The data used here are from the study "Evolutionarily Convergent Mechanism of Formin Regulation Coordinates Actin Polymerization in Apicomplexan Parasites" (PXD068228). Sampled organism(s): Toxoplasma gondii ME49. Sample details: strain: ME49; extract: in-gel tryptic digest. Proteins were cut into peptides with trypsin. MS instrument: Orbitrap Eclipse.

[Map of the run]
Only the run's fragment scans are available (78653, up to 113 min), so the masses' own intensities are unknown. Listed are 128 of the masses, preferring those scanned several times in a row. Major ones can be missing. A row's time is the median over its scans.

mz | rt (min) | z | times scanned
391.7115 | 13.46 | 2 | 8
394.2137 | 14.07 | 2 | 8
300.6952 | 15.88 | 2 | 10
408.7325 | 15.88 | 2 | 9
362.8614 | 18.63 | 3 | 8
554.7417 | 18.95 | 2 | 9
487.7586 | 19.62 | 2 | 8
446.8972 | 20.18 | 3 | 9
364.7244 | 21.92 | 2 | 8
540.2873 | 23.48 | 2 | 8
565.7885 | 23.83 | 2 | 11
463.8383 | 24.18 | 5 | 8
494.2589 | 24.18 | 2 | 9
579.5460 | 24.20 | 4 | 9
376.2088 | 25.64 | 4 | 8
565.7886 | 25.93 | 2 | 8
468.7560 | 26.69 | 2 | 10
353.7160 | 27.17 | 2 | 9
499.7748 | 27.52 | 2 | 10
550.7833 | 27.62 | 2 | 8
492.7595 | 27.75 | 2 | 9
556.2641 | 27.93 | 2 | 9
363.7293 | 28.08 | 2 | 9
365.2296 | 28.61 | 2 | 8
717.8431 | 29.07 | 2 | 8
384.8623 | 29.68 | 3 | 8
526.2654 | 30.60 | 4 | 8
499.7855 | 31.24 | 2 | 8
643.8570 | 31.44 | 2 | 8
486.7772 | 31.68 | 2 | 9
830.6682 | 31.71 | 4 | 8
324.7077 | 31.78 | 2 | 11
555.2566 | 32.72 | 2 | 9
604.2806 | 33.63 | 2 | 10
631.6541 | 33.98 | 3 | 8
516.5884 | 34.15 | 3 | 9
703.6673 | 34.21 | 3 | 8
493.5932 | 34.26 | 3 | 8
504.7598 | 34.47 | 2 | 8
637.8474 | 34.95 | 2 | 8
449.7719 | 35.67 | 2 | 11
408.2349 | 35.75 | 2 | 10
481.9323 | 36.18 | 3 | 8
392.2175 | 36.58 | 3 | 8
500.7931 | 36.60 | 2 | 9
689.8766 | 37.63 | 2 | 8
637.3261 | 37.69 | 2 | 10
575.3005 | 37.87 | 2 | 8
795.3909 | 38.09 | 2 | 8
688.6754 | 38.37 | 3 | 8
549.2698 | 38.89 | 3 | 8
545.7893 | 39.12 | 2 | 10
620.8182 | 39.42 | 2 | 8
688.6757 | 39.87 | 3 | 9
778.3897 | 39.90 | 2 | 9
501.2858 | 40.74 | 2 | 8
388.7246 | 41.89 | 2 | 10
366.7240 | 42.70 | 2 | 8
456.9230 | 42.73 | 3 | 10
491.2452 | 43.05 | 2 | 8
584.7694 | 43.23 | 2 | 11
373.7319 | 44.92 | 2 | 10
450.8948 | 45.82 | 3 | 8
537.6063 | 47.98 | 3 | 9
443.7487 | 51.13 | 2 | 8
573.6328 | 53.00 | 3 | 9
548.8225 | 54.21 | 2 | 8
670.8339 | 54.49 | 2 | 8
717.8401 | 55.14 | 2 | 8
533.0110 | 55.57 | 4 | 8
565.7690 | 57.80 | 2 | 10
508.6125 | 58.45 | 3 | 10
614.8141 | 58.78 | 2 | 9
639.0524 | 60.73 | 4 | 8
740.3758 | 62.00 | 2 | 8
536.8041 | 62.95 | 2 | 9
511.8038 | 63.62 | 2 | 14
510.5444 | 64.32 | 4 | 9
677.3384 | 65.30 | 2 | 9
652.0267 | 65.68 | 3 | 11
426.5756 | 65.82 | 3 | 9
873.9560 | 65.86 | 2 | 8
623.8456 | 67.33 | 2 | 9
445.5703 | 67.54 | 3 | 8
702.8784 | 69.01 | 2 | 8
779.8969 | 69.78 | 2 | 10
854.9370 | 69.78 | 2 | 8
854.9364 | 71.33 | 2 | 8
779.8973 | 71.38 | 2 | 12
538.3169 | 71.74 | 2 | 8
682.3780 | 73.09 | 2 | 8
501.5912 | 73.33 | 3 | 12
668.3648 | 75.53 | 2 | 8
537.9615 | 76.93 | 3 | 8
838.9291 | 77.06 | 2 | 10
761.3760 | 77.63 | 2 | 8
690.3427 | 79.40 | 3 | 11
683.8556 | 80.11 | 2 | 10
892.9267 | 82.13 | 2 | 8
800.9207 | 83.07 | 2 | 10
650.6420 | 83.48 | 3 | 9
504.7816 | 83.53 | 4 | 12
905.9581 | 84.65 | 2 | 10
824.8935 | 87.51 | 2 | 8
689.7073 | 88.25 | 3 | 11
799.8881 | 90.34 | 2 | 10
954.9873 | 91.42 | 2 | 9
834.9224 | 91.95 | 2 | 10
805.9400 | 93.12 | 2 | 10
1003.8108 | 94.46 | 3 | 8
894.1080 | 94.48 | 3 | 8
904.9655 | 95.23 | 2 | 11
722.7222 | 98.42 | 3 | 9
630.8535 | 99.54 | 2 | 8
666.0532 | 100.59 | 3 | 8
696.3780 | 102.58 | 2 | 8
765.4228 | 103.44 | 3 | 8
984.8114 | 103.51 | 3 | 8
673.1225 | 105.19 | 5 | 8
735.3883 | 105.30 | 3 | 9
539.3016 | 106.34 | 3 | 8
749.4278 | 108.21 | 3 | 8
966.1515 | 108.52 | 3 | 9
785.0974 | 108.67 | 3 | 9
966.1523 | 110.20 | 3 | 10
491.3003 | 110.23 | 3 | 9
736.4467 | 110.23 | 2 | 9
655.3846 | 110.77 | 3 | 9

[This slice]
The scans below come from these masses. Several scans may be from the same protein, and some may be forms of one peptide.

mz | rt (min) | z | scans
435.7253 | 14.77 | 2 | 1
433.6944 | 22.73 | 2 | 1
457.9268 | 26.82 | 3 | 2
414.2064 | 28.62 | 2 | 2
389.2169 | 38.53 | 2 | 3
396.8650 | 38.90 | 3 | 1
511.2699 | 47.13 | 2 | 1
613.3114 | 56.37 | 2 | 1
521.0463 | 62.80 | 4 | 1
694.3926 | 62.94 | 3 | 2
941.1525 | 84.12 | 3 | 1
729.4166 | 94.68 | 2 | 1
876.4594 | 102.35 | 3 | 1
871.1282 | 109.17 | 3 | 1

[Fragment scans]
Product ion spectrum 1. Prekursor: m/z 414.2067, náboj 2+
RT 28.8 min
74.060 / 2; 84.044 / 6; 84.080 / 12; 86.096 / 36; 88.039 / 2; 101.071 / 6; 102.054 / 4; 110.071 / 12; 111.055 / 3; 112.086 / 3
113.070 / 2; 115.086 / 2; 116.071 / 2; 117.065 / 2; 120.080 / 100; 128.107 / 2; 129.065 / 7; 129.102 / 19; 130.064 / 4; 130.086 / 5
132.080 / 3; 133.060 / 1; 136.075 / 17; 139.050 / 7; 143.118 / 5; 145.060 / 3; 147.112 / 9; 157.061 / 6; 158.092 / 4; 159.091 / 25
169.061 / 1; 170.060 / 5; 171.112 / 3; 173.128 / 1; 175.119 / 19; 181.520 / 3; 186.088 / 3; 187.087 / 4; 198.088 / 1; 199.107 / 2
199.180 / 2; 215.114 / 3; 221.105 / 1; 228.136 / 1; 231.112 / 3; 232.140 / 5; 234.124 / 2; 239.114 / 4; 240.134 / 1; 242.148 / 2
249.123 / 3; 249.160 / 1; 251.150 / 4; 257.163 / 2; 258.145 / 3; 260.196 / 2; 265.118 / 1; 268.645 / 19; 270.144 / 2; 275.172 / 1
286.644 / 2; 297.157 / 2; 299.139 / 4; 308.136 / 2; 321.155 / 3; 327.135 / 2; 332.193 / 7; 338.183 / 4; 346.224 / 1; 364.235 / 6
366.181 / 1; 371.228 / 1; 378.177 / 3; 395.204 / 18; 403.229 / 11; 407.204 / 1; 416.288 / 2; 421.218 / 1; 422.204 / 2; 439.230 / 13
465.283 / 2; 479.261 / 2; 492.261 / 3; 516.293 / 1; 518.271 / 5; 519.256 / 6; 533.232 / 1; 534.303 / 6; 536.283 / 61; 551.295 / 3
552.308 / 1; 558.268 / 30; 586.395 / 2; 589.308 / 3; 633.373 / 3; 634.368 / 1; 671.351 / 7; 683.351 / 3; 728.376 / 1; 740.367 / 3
Assignments:
175.12: y1
338.18: y2
439.23: y3
536.28: y4
268.65: y4++
683.35: y5
740.37: y6
145.06: b2
158.09: y1-NH3
321.16: y2-NH3
421.22: y3-H2O
422.20: y3-NH3
518.27: y4-H2O
519.26: y4-NH3
117.07: a2
171.11: internal PT-CO
199.11: internal PT
265.12: internal TY
74.06: imm(T)
112.09: imm(R-NH3)
120.08: imm(F)
136.08: imm(Y)
Ranking: {"SGFPTYR": 0.99}
Source protein: Transcription elongation factor SPT6 (SPT6, S8ESH5)
Likely co-fragmented peptide: IIHTSVWAGQK [z=3] - y1 147.11, y2 275.17, y3 332.19, b3 364.24, y4 403.23, b4 465.28, y5 589.31

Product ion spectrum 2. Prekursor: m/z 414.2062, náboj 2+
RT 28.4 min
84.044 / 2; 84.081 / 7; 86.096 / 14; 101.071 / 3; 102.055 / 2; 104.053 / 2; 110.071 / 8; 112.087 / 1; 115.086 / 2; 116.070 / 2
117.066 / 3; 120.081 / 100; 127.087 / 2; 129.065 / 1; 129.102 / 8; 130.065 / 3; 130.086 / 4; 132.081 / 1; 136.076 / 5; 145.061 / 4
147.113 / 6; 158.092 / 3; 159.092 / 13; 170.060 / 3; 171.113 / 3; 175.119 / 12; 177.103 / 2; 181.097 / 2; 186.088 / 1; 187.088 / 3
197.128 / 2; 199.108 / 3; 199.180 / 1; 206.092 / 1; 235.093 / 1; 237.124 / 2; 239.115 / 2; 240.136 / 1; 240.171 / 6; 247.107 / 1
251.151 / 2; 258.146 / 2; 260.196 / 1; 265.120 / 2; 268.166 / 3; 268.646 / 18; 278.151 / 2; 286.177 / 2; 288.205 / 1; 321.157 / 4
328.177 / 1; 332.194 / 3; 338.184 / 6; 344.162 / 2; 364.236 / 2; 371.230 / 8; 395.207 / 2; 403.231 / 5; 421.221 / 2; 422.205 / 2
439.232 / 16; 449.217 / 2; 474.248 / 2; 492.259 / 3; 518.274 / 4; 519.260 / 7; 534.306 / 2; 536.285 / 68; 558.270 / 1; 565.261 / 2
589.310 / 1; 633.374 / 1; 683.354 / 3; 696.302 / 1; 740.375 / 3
Same precursor as scan 1 and at about the same time. Shared peaks include that scan's b2, y1, y2, y3, y4, y4++, y5 and y6.
Assignments:
175.12: y1
338.18: y2
439.23: y3
536.29: y4
268.65: y4++
683.35: y5
740.38: y6
145.06: b2
158.09: y1-NH3
321.16: y2-NH3
421.22: y3-H2O
422.21: y3-NH3
518.27: y4-H2O
519.26: y4-NH3
117.07: a2
171.11: internal PT-CO
181.10: internal PT-H2O
199.11: internal PT
237.12: internal TY-CO
247.11: internal TY-H2O
265.12: internal TY
112.09: imm(R-NH3)
120.08: imm(F)
136.08: imm(Y)
Ranking: {"SGFPTYR": 0.99}
Source protein: Transcription elongation factor SPT6 (SPT6, S8ESH5)
Likely co-fragmented peptide: IIHTSVWAGQK [z=3] - y1 147.11, y3 332.19, b3 364.24, y4 403.23, y5 589.31

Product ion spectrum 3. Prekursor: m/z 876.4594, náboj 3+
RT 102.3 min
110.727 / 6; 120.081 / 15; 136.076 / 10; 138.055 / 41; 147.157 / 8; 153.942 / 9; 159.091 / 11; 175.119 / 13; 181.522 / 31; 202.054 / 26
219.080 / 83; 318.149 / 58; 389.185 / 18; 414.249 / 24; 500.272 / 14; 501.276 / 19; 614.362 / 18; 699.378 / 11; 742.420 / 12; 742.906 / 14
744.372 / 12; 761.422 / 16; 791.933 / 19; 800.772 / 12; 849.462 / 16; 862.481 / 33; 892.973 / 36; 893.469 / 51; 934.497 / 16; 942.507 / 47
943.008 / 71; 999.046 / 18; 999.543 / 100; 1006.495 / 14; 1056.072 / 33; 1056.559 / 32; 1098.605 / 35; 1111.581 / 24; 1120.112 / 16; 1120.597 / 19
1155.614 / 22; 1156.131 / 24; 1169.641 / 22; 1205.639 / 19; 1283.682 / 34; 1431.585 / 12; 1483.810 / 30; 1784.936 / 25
Assignments:
175.12: y1
414.25: y4
501.28: y5
614.36: y6
761.42: y7
862.48: y8
999.54: y9
500.27: y9++
1098.61: y10
1169.64: y11
1283.68: y12
1483.81: y14
791.93: y15++
849.46: y16++
1784.94: y17
892.97: y17++
942.51: y18++
999.05: y19++
1056.07: y20++
1120.11: y21++
1155.61: y22++
219.08: b2
318.15: b3
389.19: b4
744.37: b7
1111.58: y21-NH3++
120.08: imm(F)
893.47: y17++ isotope
943.01: y18++ isotope
Ranking: {"AM[Oxidation]VAQNLVSDVSLNAVHTFLSPAAR": 0.99}
Source protein: Transcription elongation factor SPT6 (SPT6, S8ESH5)

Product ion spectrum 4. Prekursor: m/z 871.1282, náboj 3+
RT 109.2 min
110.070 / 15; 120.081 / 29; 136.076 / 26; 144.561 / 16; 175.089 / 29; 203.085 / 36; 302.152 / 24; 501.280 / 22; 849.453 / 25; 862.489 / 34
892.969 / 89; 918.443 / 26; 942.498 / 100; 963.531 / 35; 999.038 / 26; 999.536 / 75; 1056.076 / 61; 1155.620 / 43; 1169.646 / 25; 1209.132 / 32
Against scan 3, the neutral mass is about 15.99 Da lighter. Recurring here: that scan's y9, y11, y16++, y17++, y18++, y19++, y20++ and y22++. Shifted by that mass: scan 3's b2 to 203.09, b3 to 302.15.
Assignments:
501.28: y5
862.49: y8
999.54: y9
1169.65: y11
849.45: y16++
892.97: y17++
942.50: y18++
999.04: y19++
1056.08: y20++
1155.62: y22++
203.09: b2
302.15: b3
175.09: a2
110.07: imm(H)
120.08: imm(F)
Ranking: {"AMVAQNLVSDVSLNAVHTFLSPAAR": 0.90}
Source protein: Transcription elongation factor SPT6 (SPT6, S8ESH5)

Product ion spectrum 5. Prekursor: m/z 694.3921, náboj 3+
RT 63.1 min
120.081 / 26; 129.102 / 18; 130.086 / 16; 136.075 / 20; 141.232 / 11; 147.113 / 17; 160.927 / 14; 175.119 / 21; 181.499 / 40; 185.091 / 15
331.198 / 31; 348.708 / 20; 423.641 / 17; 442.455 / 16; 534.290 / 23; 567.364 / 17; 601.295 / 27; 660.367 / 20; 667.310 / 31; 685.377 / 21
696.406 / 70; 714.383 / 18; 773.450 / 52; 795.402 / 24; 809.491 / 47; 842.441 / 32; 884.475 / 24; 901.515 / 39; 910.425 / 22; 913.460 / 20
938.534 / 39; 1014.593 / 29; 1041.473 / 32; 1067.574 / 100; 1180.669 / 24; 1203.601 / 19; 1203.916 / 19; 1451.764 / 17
Assignments:
147.11: y1
660.37: y5
773.45: y6
901.52: y7
1014.59: y8
567.36: b5
696.41: b6
348.71: b6++
809.49: b7
938.53: b8
1067.57: b9
534.29: b9++
1180.67: b10
129.10: y1-H2O
130.09: y1-NH3
884.48: y7-NH3
175.12: b3-H2O++
Ranking: {"RPLTVELEELQLEQQKK": 0.99}
Source protein: Transcription elongation factor SPT6 (SPT6, S8ESH5)

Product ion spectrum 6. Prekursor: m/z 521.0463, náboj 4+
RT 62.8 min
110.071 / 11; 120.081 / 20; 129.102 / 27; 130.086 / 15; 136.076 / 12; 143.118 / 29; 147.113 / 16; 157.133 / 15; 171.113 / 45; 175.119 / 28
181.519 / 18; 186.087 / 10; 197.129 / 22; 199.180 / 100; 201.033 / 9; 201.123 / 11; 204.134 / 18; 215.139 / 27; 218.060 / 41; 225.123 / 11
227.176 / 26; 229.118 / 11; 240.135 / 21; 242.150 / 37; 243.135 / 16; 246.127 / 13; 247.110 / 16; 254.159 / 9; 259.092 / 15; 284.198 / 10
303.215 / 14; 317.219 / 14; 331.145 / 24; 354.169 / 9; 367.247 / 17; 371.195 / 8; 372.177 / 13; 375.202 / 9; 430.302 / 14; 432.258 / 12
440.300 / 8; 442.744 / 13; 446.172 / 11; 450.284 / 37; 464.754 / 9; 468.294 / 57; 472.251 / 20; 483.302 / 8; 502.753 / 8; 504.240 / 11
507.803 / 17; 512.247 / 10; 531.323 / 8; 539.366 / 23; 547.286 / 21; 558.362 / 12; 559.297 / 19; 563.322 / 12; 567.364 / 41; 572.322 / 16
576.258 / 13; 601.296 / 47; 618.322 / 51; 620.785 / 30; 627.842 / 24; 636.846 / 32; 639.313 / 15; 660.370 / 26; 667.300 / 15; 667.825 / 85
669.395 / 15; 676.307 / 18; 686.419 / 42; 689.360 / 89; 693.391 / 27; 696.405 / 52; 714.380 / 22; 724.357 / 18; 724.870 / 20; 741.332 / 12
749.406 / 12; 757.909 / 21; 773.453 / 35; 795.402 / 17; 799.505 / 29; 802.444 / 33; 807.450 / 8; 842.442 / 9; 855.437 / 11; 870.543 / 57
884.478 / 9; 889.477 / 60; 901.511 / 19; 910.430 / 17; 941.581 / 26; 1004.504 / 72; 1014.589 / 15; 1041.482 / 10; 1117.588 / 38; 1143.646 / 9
Same neutral mass as scan 5, at another charge and at about the same time. The peaks in common include that scan's b5, b6, y1, y5, y6, y7 and y8.
Assignments:
147.11: y1
531.32: y4
660.37: y5
773.45: y6
901.51: y7
1014.59: y8
507.80: y8++
1143.65: y9
572.32: y9++
636.85: y10++
693.39: y11++
757.91: y12++
807.45: y13++
254.16: b2
367.25: b3
468.29: b4
567.36: b5
696.41: b6
129.10: y1-H2O
130.09: y1-NH3
884.48: y7-NH3
442.74: y7-NH3++
563.32: y9-H2O++
627.84: y10-H2O++
175.12: b3-H2O++
450.28: b4-H2O
440.30: a4
539.37: a5
354.17: internal ELE-H2O
371.20: internal ELQ
372.18: internal ELE
Ranking: {"RPLTVELEELQLEQQKK": 0.99}
Source protein: Transcription elongation factor SPT6 (SPT6, S8ESH5)
Likely co-fragmented peptide: LLGC[Carbamidomethyl]LDSLAADEKR [z=3] - b2 227.18, b3 284.20, y2 303.22, y3 432.26, y4 547.29, y5 618.32, y6 689.36, y7 802.44, y8 889.48, y9 1004.50, y10 1117.59

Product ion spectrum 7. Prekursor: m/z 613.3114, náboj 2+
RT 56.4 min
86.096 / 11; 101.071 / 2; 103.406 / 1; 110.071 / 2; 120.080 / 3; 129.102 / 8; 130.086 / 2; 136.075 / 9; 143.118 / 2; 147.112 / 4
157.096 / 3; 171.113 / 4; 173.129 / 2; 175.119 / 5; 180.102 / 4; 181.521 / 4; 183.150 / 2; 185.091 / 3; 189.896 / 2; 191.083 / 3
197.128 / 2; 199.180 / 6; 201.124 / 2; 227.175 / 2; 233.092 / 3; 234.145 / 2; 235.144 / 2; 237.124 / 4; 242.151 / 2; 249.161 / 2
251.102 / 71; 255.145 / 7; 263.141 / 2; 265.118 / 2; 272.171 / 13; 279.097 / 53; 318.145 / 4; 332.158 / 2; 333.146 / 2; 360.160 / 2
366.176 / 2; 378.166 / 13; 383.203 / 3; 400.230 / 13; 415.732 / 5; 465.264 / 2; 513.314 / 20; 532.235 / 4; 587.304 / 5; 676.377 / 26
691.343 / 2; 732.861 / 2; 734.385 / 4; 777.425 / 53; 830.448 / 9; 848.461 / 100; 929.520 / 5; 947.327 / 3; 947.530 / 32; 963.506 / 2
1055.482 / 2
Assignments:
175.12: y1
272.17: y2
400.23: y3
513.31: y4
676.38: y5
777.43: y6
848.46: y7
947.53: y8
279.10: b2
378.17: b3
255.15: y2-NH3
383.20: y3-NH3
830.45: y7-H2O
415.73: y7-H2O++
929.52: y8-H2O
465.26: y8-H2O++
532.24: b5-H2O
251.10: a2
143.12: internal VA-CO
171.11: internal VA
235.14: internal YV-CO
237.12: internal TY-CO
242.15: internal IQ
263.14: internal YV
265.12: internal TY
86.10: imm(L/I)
101.07: imm(Q)
136.08: imm(Y)
Ranking: {"DYVATYIQPR": 0.90}
Source protein: Transcription elongation factor SPT6 (SPT6, S8ESH5)

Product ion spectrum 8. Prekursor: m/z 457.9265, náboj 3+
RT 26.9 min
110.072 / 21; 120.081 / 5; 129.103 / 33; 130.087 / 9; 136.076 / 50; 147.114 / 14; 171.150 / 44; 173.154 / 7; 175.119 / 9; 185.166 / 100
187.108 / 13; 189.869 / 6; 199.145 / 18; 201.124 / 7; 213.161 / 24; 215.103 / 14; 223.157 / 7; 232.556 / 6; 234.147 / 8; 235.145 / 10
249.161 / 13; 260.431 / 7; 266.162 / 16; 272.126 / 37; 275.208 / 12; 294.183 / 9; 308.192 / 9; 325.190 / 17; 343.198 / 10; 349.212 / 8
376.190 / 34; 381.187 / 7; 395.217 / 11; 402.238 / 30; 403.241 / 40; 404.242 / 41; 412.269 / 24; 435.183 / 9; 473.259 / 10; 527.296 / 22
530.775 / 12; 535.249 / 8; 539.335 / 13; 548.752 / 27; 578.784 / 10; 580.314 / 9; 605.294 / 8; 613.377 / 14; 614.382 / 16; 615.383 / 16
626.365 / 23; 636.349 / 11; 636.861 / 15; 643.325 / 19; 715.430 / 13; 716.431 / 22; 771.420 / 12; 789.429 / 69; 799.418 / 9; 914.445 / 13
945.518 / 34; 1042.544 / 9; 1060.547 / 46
Assignments:
147.11: y1
275.21: y2
412.27: y3
527.30: y4
626.37: y5
789.43: y6
395.22: y6++
945.52: y8
473.26: y8++
1060.55: y9
530.78: y9++
580.31: y10++
213.16: b2
129.10: y1-H2O
130.09: y1-NH3
771.42: y6-H2O
1042.54: y9-H2O
185.17: a2
187.11: internal VD-CO
215.10: internal VD
266.16: internal HK
272.13: internal VDG
381.19: internal DHK
110.07: imm(H)
136.08: imm(Y)
Ranking: {"VLVDGVYVDHKK": 0.99}
Source protein: Transcription elongation factor SPT6 (SPT6, S8ESH5)

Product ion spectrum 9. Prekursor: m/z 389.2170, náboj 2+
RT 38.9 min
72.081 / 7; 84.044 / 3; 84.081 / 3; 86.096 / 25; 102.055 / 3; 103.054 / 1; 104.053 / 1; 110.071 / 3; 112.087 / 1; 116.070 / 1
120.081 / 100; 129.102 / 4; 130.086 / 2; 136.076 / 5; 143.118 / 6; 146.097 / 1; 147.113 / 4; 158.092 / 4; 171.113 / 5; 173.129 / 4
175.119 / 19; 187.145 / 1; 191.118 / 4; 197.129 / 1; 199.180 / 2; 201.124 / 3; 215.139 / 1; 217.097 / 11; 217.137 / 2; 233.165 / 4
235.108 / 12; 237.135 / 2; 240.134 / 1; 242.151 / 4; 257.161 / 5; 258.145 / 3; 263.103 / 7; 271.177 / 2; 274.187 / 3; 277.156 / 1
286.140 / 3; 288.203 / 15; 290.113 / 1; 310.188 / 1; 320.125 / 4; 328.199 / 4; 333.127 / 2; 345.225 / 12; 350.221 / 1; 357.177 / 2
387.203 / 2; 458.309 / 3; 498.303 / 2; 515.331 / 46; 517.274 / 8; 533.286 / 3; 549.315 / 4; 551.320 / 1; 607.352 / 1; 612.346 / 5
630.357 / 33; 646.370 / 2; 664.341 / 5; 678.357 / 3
Assignments:
175.12: y1
274.19: y2
345.23: y3
458.31: y4
515.33: y5
630.36: y6
263.10: b2
320.13: b3
158.09: y1-NH3
257.16: y2-NH3
328.20: y3-NH3
498.30: y5-NH3
612.35: y6-H2O
235.11: a2
143.12: internal GL-CO
171.11: internal GL
242.15: internal GLA
286.14: internal DGL
357.18: internal DGLA
72.08: imm(V)
86.10: imm(L/I)
112.09: imm(R-NH3)
120.08: imm(F)
Ranking: {"FDGLAVR": 0.99}
Source protein: Transcription elongation factor SPT6 (SPT6, S8ESH5)

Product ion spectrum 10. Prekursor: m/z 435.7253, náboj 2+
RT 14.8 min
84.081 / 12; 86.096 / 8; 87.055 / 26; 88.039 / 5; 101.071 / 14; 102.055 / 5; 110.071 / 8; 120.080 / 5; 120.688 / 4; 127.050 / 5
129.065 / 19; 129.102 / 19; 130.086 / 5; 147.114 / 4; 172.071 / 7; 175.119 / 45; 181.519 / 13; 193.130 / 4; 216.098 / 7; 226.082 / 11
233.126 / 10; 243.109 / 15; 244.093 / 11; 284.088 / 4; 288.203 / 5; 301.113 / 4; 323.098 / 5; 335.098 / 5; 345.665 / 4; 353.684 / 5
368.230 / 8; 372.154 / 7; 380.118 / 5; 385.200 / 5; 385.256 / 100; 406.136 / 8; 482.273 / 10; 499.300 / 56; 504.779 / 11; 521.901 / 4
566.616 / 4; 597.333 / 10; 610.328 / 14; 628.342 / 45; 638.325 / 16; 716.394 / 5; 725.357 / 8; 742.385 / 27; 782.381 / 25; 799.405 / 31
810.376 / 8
Assignments:
175.12: y1
288.20: y2
385.26: y3
499.30: y4
628.34: y5
742.39: y6
799.41: y7
129.07: b2
243.11: b3
372.15: b4
368.23: y3-NH3
482.27: y4-NH3
610.33: y5-H2O
725.36: y6-NH3
782.38: y7-NH3
226.08: b3-NH3
101.07: a2
172.07: internal GN
216.10: internal NE-CO
244.09: internal NE
301.11: internal GNE
86.10: imm(L/I)
87.06: imm(N)
102.06: imm(E)
Ranking: {"AGNENPLR": 0.99}
Source protein: Transcription elongation factor SPT6 (SPT6, S8ESH5)

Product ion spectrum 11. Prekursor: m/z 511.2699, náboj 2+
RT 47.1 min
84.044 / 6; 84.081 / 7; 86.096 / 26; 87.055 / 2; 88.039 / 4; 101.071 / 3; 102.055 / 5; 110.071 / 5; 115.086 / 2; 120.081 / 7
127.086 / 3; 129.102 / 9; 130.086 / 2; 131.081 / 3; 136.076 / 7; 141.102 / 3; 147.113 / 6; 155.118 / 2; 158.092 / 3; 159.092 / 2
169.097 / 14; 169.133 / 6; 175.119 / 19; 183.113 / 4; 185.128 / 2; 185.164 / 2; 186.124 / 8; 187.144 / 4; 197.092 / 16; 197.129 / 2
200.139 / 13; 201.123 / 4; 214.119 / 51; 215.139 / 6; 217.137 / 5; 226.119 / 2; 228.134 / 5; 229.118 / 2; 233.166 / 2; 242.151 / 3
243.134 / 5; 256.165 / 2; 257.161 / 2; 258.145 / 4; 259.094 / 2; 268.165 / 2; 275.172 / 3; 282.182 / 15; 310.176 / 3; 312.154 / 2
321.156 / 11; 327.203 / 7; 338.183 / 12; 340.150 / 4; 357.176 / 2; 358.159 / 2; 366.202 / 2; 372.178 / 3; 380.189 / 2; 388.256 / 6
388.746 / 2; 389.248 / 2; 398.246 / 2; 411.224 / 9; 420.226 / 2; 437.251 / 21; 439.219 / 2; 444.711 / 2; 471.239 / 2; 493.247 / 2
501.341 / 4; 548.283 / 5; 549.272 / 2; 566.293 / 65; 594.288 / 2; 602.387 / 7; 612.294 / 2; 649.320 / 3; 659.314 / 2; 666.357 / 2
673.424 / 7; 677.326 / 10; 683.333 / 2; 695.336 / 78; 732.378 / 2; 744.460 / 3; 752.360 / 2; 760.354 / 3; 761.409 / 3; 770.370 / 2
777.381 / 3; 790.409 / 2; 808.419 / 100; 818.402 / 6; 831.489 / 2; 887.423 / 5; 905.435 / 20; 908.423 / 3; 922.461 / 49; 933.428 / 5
Assignments:
175.12: y1
338.18: y2
437.25: y3
566.29: y4
695.34: y5
808.42: y6
922.46: y7
214.12: b2
327.20: b3
158.09: y1-NH3
321.16: y2-NH3
420.23: y3-NH3
548.28: y4-H2O
549.27: y4-NH3
677.33: y5-H2O
790.41: y6-H2O
905.44: y7-NH3
197.09: b2-NH3
310.18: b3-NH3
439.22: b4-NH3
186.12: a2
200.14: internal NL-CO
201.12: internal EV-CO
215.14: internal LE-CO
228.13: internal NL
229.12: internal EV
243.13: internal LE
259.09: internal EE
340.15: internal EEV-H2O
357.18: internal NLE
358.16: internal EEV
372.18: internal LEE
84.04: imm(E-H2O)
86.10: imm(L/I)
87.06: imm(N)
102.06: imm(E)
136.08: imm(Y)
Ranking: {"VNLEEVYR": 0.99}
Source protein: Transcription elongation factor SPT6 (SPT6, S8ESH5)
Likely co-fragmented peptide: EGDKVTASAATLLQK [z=3] - y1 147.11, y2 275.17, y3 388.26, y4 501.34, y5 602.39, y6 673.42, y7 744.46, y8 831.49

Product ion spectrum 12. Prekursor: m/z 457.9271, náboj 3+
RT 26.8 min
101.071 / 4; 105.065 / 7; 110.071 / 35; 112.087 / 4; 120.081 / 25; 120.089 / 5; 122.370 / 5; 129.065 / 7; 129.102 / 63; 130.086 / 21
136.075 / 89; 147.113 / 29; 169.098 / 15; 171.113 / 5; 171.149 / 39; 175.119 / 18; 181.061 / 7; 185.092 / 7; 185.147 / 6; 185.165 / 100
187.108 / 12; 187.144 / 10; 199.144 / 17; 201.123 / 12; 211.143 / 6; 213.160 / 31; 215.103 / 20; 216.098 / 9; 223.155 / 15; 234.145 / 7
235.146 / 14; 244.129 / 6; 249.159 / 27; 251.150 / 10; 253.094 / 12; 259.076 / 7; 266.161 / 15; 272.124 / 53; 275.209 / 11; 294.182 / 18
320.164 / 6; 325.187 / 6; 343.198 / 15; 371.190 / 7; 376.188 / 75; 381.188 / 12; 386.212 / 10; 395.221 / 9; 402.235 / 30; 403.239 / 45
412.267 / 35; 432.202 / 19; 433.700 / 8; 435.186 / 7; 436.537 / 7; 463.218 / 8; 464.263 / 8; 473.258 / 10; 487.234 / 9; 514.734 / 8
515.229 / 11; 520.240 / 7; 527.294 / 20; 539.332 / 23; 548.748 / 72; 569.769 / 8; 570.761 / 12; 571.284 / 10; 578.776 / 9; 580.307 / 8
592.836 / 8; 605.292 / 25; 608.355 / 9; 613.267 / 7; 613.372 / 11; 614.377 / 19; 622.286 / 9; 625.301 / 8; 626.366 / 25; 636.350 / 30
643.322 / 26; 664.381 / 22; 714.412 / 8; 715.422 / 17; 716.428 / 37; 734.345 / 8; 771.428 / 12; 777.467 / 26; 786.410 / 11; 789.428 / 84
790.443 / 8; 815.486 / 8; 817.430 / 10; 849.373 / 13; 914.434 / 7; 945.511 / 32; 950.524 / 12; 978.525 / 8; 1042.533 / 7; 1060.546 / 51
The same precursor as scan 8 and at about the same time. Recurring here: scan 8's y4, y5, y6, y6++, y8, y8++, y9 and y10++.
Assignments:
147.11: y1
275.21: y2
412.27: y3
527.29: y4
626.37: y5
789.43: y6
395.22: y6++
945.51: y8
473.26: y8++
1060.55: y9
580.31: y10++
213.16: b2
129.10: y1-H2O
130.09: y1-NH3
608.36: y5-H2O
771.43: y6-H2O
386.21: y6-H2O++
464.26: y8-H2O++
1042.53: y9-H2O
185.17: a2
272.12: internal VDG
371.19: internal VDGV
381.19: internal DHK
435.19: internal DGVY
515.23: internal YVDH
110.07: imm(H)
136.08: imm(Y)
Ranking: {"VLVDGVYVDHKK": 0.99}
Source protein: Transcription elongation factor SPT6 (SPT6, S8ESH5)

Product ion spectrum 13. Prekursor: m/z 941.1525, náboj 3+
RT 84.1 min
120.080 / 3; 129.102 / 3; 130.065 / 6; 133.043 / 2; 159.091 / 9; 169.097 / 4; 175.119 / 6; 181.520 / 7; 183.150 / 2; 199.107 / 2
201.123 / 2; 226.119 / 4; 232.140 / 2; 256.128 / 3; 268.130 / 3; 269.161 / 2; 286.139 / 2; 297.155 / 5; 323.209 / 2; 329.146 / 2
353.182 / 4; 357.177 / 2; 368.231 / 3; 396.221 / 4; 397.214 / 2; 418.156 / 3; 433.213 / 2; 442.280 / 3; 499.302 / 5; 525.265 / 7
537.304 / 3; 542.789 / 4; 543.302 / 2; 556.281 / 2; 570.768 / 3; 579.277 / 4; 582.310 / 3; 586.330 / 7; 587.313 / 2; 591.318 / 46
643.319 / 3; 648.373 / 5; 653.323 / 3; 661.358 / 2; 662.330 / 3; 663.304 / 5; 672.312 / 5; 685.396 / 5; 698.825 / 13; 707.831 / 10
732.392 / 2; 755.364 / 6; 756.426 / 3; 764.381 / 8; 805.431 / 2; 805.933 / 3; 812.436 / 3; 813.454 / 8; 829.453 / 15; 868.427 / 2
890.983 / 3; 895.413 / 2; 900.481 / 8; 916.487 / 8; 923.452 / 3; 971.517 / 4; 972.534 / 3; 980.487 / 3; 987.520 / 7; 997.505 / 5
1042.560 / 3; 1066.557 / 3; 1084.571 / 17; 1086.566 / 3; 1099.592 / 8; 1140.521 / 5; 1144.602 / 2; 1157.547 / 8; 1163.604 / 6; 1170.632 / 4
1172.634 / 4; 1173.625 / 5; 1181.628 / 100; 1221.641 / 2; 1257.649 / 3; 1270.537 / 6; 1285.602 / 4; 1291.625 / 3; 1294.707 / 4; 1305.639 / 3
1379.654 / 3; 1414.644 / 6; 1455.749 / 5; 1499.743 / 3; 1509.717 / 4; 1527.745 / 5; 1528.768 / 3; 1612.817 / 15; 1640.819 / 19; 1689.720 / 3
Assignments:
175.12: y1
232.14: y2
661.36: y7
732.39: y8
829.45: y9
916.49: y10
987.52: y11
1084.57: y12
542.79: y12++
1181.63: y13
591.32: y13++
1294.71: y14
329.15: b3
643.32: b6
997.51: b10
1157.55: b11
579.28: b11++
672.31: b12++
1414.64: b13
707.83: b13++
1527.75: b14
764.38: b14++
1640.82: b15
812.44: y9-NH3
1066.56: y12-H2O
1163.60: y13-H2O
582.31: y13-H2O++
980.49: b10-NH3
1140.52: b11-NH3
570.77: b11-NH3++
663.30: b12-H2O++
698.83: b13-H2O++
1509.72: b14-H2O
755.36: b14-H2O++
1499.74: a14
1612.82: a15
169.10: internal PA
201.12: internal SI
256.13: internal PAS
353.18: internal PPAS
418.16: internal C[Carbamidomethyl]WA
133.04: imm(C(cam))
159.09: imm(W)
Ranking: {"QEAASRPGSIC[Carbamidomethyl]WALLPPASPAASVATGR": 0.99}
Source protein: Transcription elongation factor SPT6 (SPT6, S8ESH5)

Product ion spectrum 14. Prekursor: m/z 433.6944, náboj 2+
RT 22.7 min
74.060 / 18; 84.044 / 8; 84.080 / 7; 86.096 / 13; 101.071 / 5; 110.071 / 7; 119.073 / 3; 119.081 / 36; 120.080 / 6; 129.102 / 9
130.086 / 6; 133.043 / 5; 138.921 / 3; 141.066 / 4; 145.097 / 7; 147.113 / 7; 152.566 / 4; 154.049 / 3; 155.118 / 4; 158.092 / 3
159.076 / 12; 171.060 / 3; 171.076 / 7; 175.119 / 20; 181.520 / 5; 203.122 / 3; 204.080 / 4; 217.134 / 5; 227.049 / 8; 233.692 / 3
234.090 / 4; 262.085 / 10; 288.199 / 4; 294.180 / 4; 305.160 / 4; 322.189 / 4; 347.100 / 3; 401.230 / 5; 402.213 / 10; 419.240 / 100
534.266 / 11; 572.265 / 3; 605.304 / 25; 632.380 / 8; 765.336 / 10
Assignments:
175.12: y1
322.19: y2
419.24: y3
534.27: y4
605.30: y5
765.34: y6
262.09: b2
158.09: y1-NH3
305.16: y2-NH3
401.23: y3-H2O
402.21: y3-NH3
74.06: a1
234.09: a2
347.10: internal C[Carbamidomethyl]AD
120.08: imm(F)
133.04: imm(C(cam))
Ranking: {"TC[Carbamidomethyl]ADPFR": 0.99}
Source protein: Transcription elongation factor SPT6 (SPT6, S8ESH5)

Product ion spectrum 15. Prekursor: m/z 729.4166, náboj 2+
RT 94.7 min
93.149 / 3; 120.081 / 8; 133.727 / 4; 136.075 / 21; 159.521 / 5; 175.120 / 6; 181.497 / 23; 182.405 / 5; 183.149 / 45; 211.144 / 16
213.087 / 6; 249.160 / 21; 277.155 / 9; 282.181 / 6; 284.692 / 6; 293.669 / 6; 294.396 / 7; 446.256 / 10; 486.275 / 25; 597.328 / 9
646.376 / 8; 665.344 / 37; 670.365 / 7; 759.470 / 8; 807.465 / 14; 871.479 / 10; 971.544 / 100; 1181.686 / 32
Assignments:
446.26: y4
646.38: y6
759.47: y7
971.54: y9
486.28: y9++
1181.69: y11
277.16: b2
249.16: a2
183.15: internal LP-CO
211.14: internal LP
213.09: internal PD
597.33: internal PDLSIA
136.08: imm(Y)
Ranking: {"YLPIPDLSIAVEK": 0.90}
Source protein: Transcription elongation factor SPT6 (SPT6, S8ESH5)

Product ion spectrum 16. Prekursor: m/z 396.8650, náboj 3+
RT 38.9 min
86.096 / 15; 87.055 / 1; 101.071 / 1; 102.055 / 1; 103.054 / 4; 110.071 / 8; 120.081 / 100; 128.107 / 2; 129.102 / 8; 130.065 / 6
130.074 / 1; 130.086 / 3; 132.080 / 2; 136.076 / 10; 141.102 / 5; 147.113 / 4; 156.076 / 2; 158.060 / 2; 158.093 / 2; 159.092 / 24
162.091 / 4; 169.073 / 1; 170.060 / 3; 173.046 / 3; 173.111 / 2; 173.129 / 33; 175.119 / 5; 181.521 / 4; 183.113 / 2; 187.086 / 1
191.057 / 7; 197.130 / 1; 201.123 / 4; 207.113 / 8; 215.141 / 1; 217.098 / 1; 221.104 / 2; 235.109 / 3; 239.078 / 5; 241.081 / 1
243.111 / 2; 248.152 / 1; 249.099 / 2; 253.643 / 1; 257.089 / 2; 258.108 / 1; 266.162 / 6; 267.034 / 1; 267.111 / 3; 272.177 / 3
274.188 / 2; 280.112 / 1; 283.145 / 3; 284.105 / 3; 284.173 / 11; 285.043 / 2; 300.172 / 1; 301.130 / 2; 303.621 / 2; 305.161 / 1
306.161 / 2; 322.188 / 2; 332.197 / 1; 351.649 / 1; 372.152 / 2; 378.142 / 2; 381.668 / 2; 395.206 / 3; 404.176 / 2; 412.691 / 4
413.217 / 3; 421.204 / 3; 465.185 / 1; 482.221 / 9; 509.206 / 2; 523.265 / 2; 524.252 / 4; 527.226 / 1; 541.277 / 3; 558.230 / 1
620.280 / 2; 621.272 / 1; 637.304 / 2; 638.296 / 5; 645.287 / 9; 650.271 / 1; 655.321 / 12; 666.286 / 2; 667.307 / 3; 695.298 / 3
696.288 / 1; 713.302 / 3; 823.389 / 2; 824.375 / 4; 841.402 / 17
Assignments:
147.11: y1
284.17: y2
413.22: y3
207.11: y3++
541.28: y4
655.32: y5
841.40: y6
421.20: y6++
235.11: b2
129.10: y1-H2O
130.09: y1-NH3
266.16: y2-H2O
395.21: y3-H2O
523.27: y4-H2O
524.25: y4-NH3
637.30: y5-H2O
638.30: y5-NH3
823.39: y6-H2O
824.38: y6-NH3
412.69: y6-NH3++
217.10: b2-H2O
173.13: internal SI-CO
183.11: internal SI-H2O
201.12: internal SI
243.11: internal NQ
249.10: internal EH-H2O
258.11: internal QE
267.11: internal EH
272.18: internal IW-CO
300.17: internal IW
301.13: internal WN
372.15: internal NQE
86.10: imm(L/I)
87.06: imm(N)
101.07: imm(Q)
102.06: imm(E)
110.07: imm(H)
120.08: imm(F)
159.09: imm(W)
Ranking: {"FSIWNQEHK": 0.99}
Source protein: Transcription elongation factor SPT6 (SPT6, S8ESH5)

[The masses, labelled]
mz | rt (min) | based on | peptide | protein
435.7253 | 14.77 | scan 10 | AGNENPLR | SPT6
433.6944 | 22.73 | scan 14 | TC[Carbamidomethyl]ADPFR | SPT6
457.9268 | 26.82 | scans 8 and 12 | VLVDGVYVDHKK | SPT6
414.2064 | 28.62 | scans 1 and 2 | SGFPTYR | SPT6
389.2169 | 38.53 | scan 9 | FDGLAVR | SPT6
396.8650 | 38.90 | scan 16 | FSIWNQEHK | SPT6
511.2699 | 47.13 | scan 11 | VNLEEVYR | SPT6
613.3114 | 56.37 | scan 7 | DYVATYIQPR | SPT6
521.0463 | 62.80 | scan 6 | RPLTVELEELQLEQQKK | SPT6
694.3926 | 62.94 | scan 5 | RPLTVELEELQLEQQKK | SPT6
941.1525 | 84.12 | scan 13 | QEAASRPGSIC[Carbamidomethyl]WALLPPASPAASVATGR | SPT6
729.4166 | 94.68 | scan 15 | YLPIPDLSIAVEK | SPT6
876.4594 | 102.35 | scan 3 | AM[Oxidation]VAQNLVSDVSLNAVHTFLSPAAR | SPT6
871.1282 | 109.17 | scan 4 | AMVAQNLVSDVSLNAVHTFLSPAAR | SPT6

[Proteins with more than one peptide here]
- Scans 1, 2, 3, 4, 5, 6, 7, 8, 9, 10, 11, 12, 13, 14, 15 and 16: 12 peptides of Transcription elongation factor SPT6 (SPT6, S8ESH5). These scans cover residues 2723-2729, 2741-2789, 2841-2847, 2912-2919, 2923-2935, 2938-2965, 2969-2976, 2995-3015 and 3077-3086 of its 3276 residues.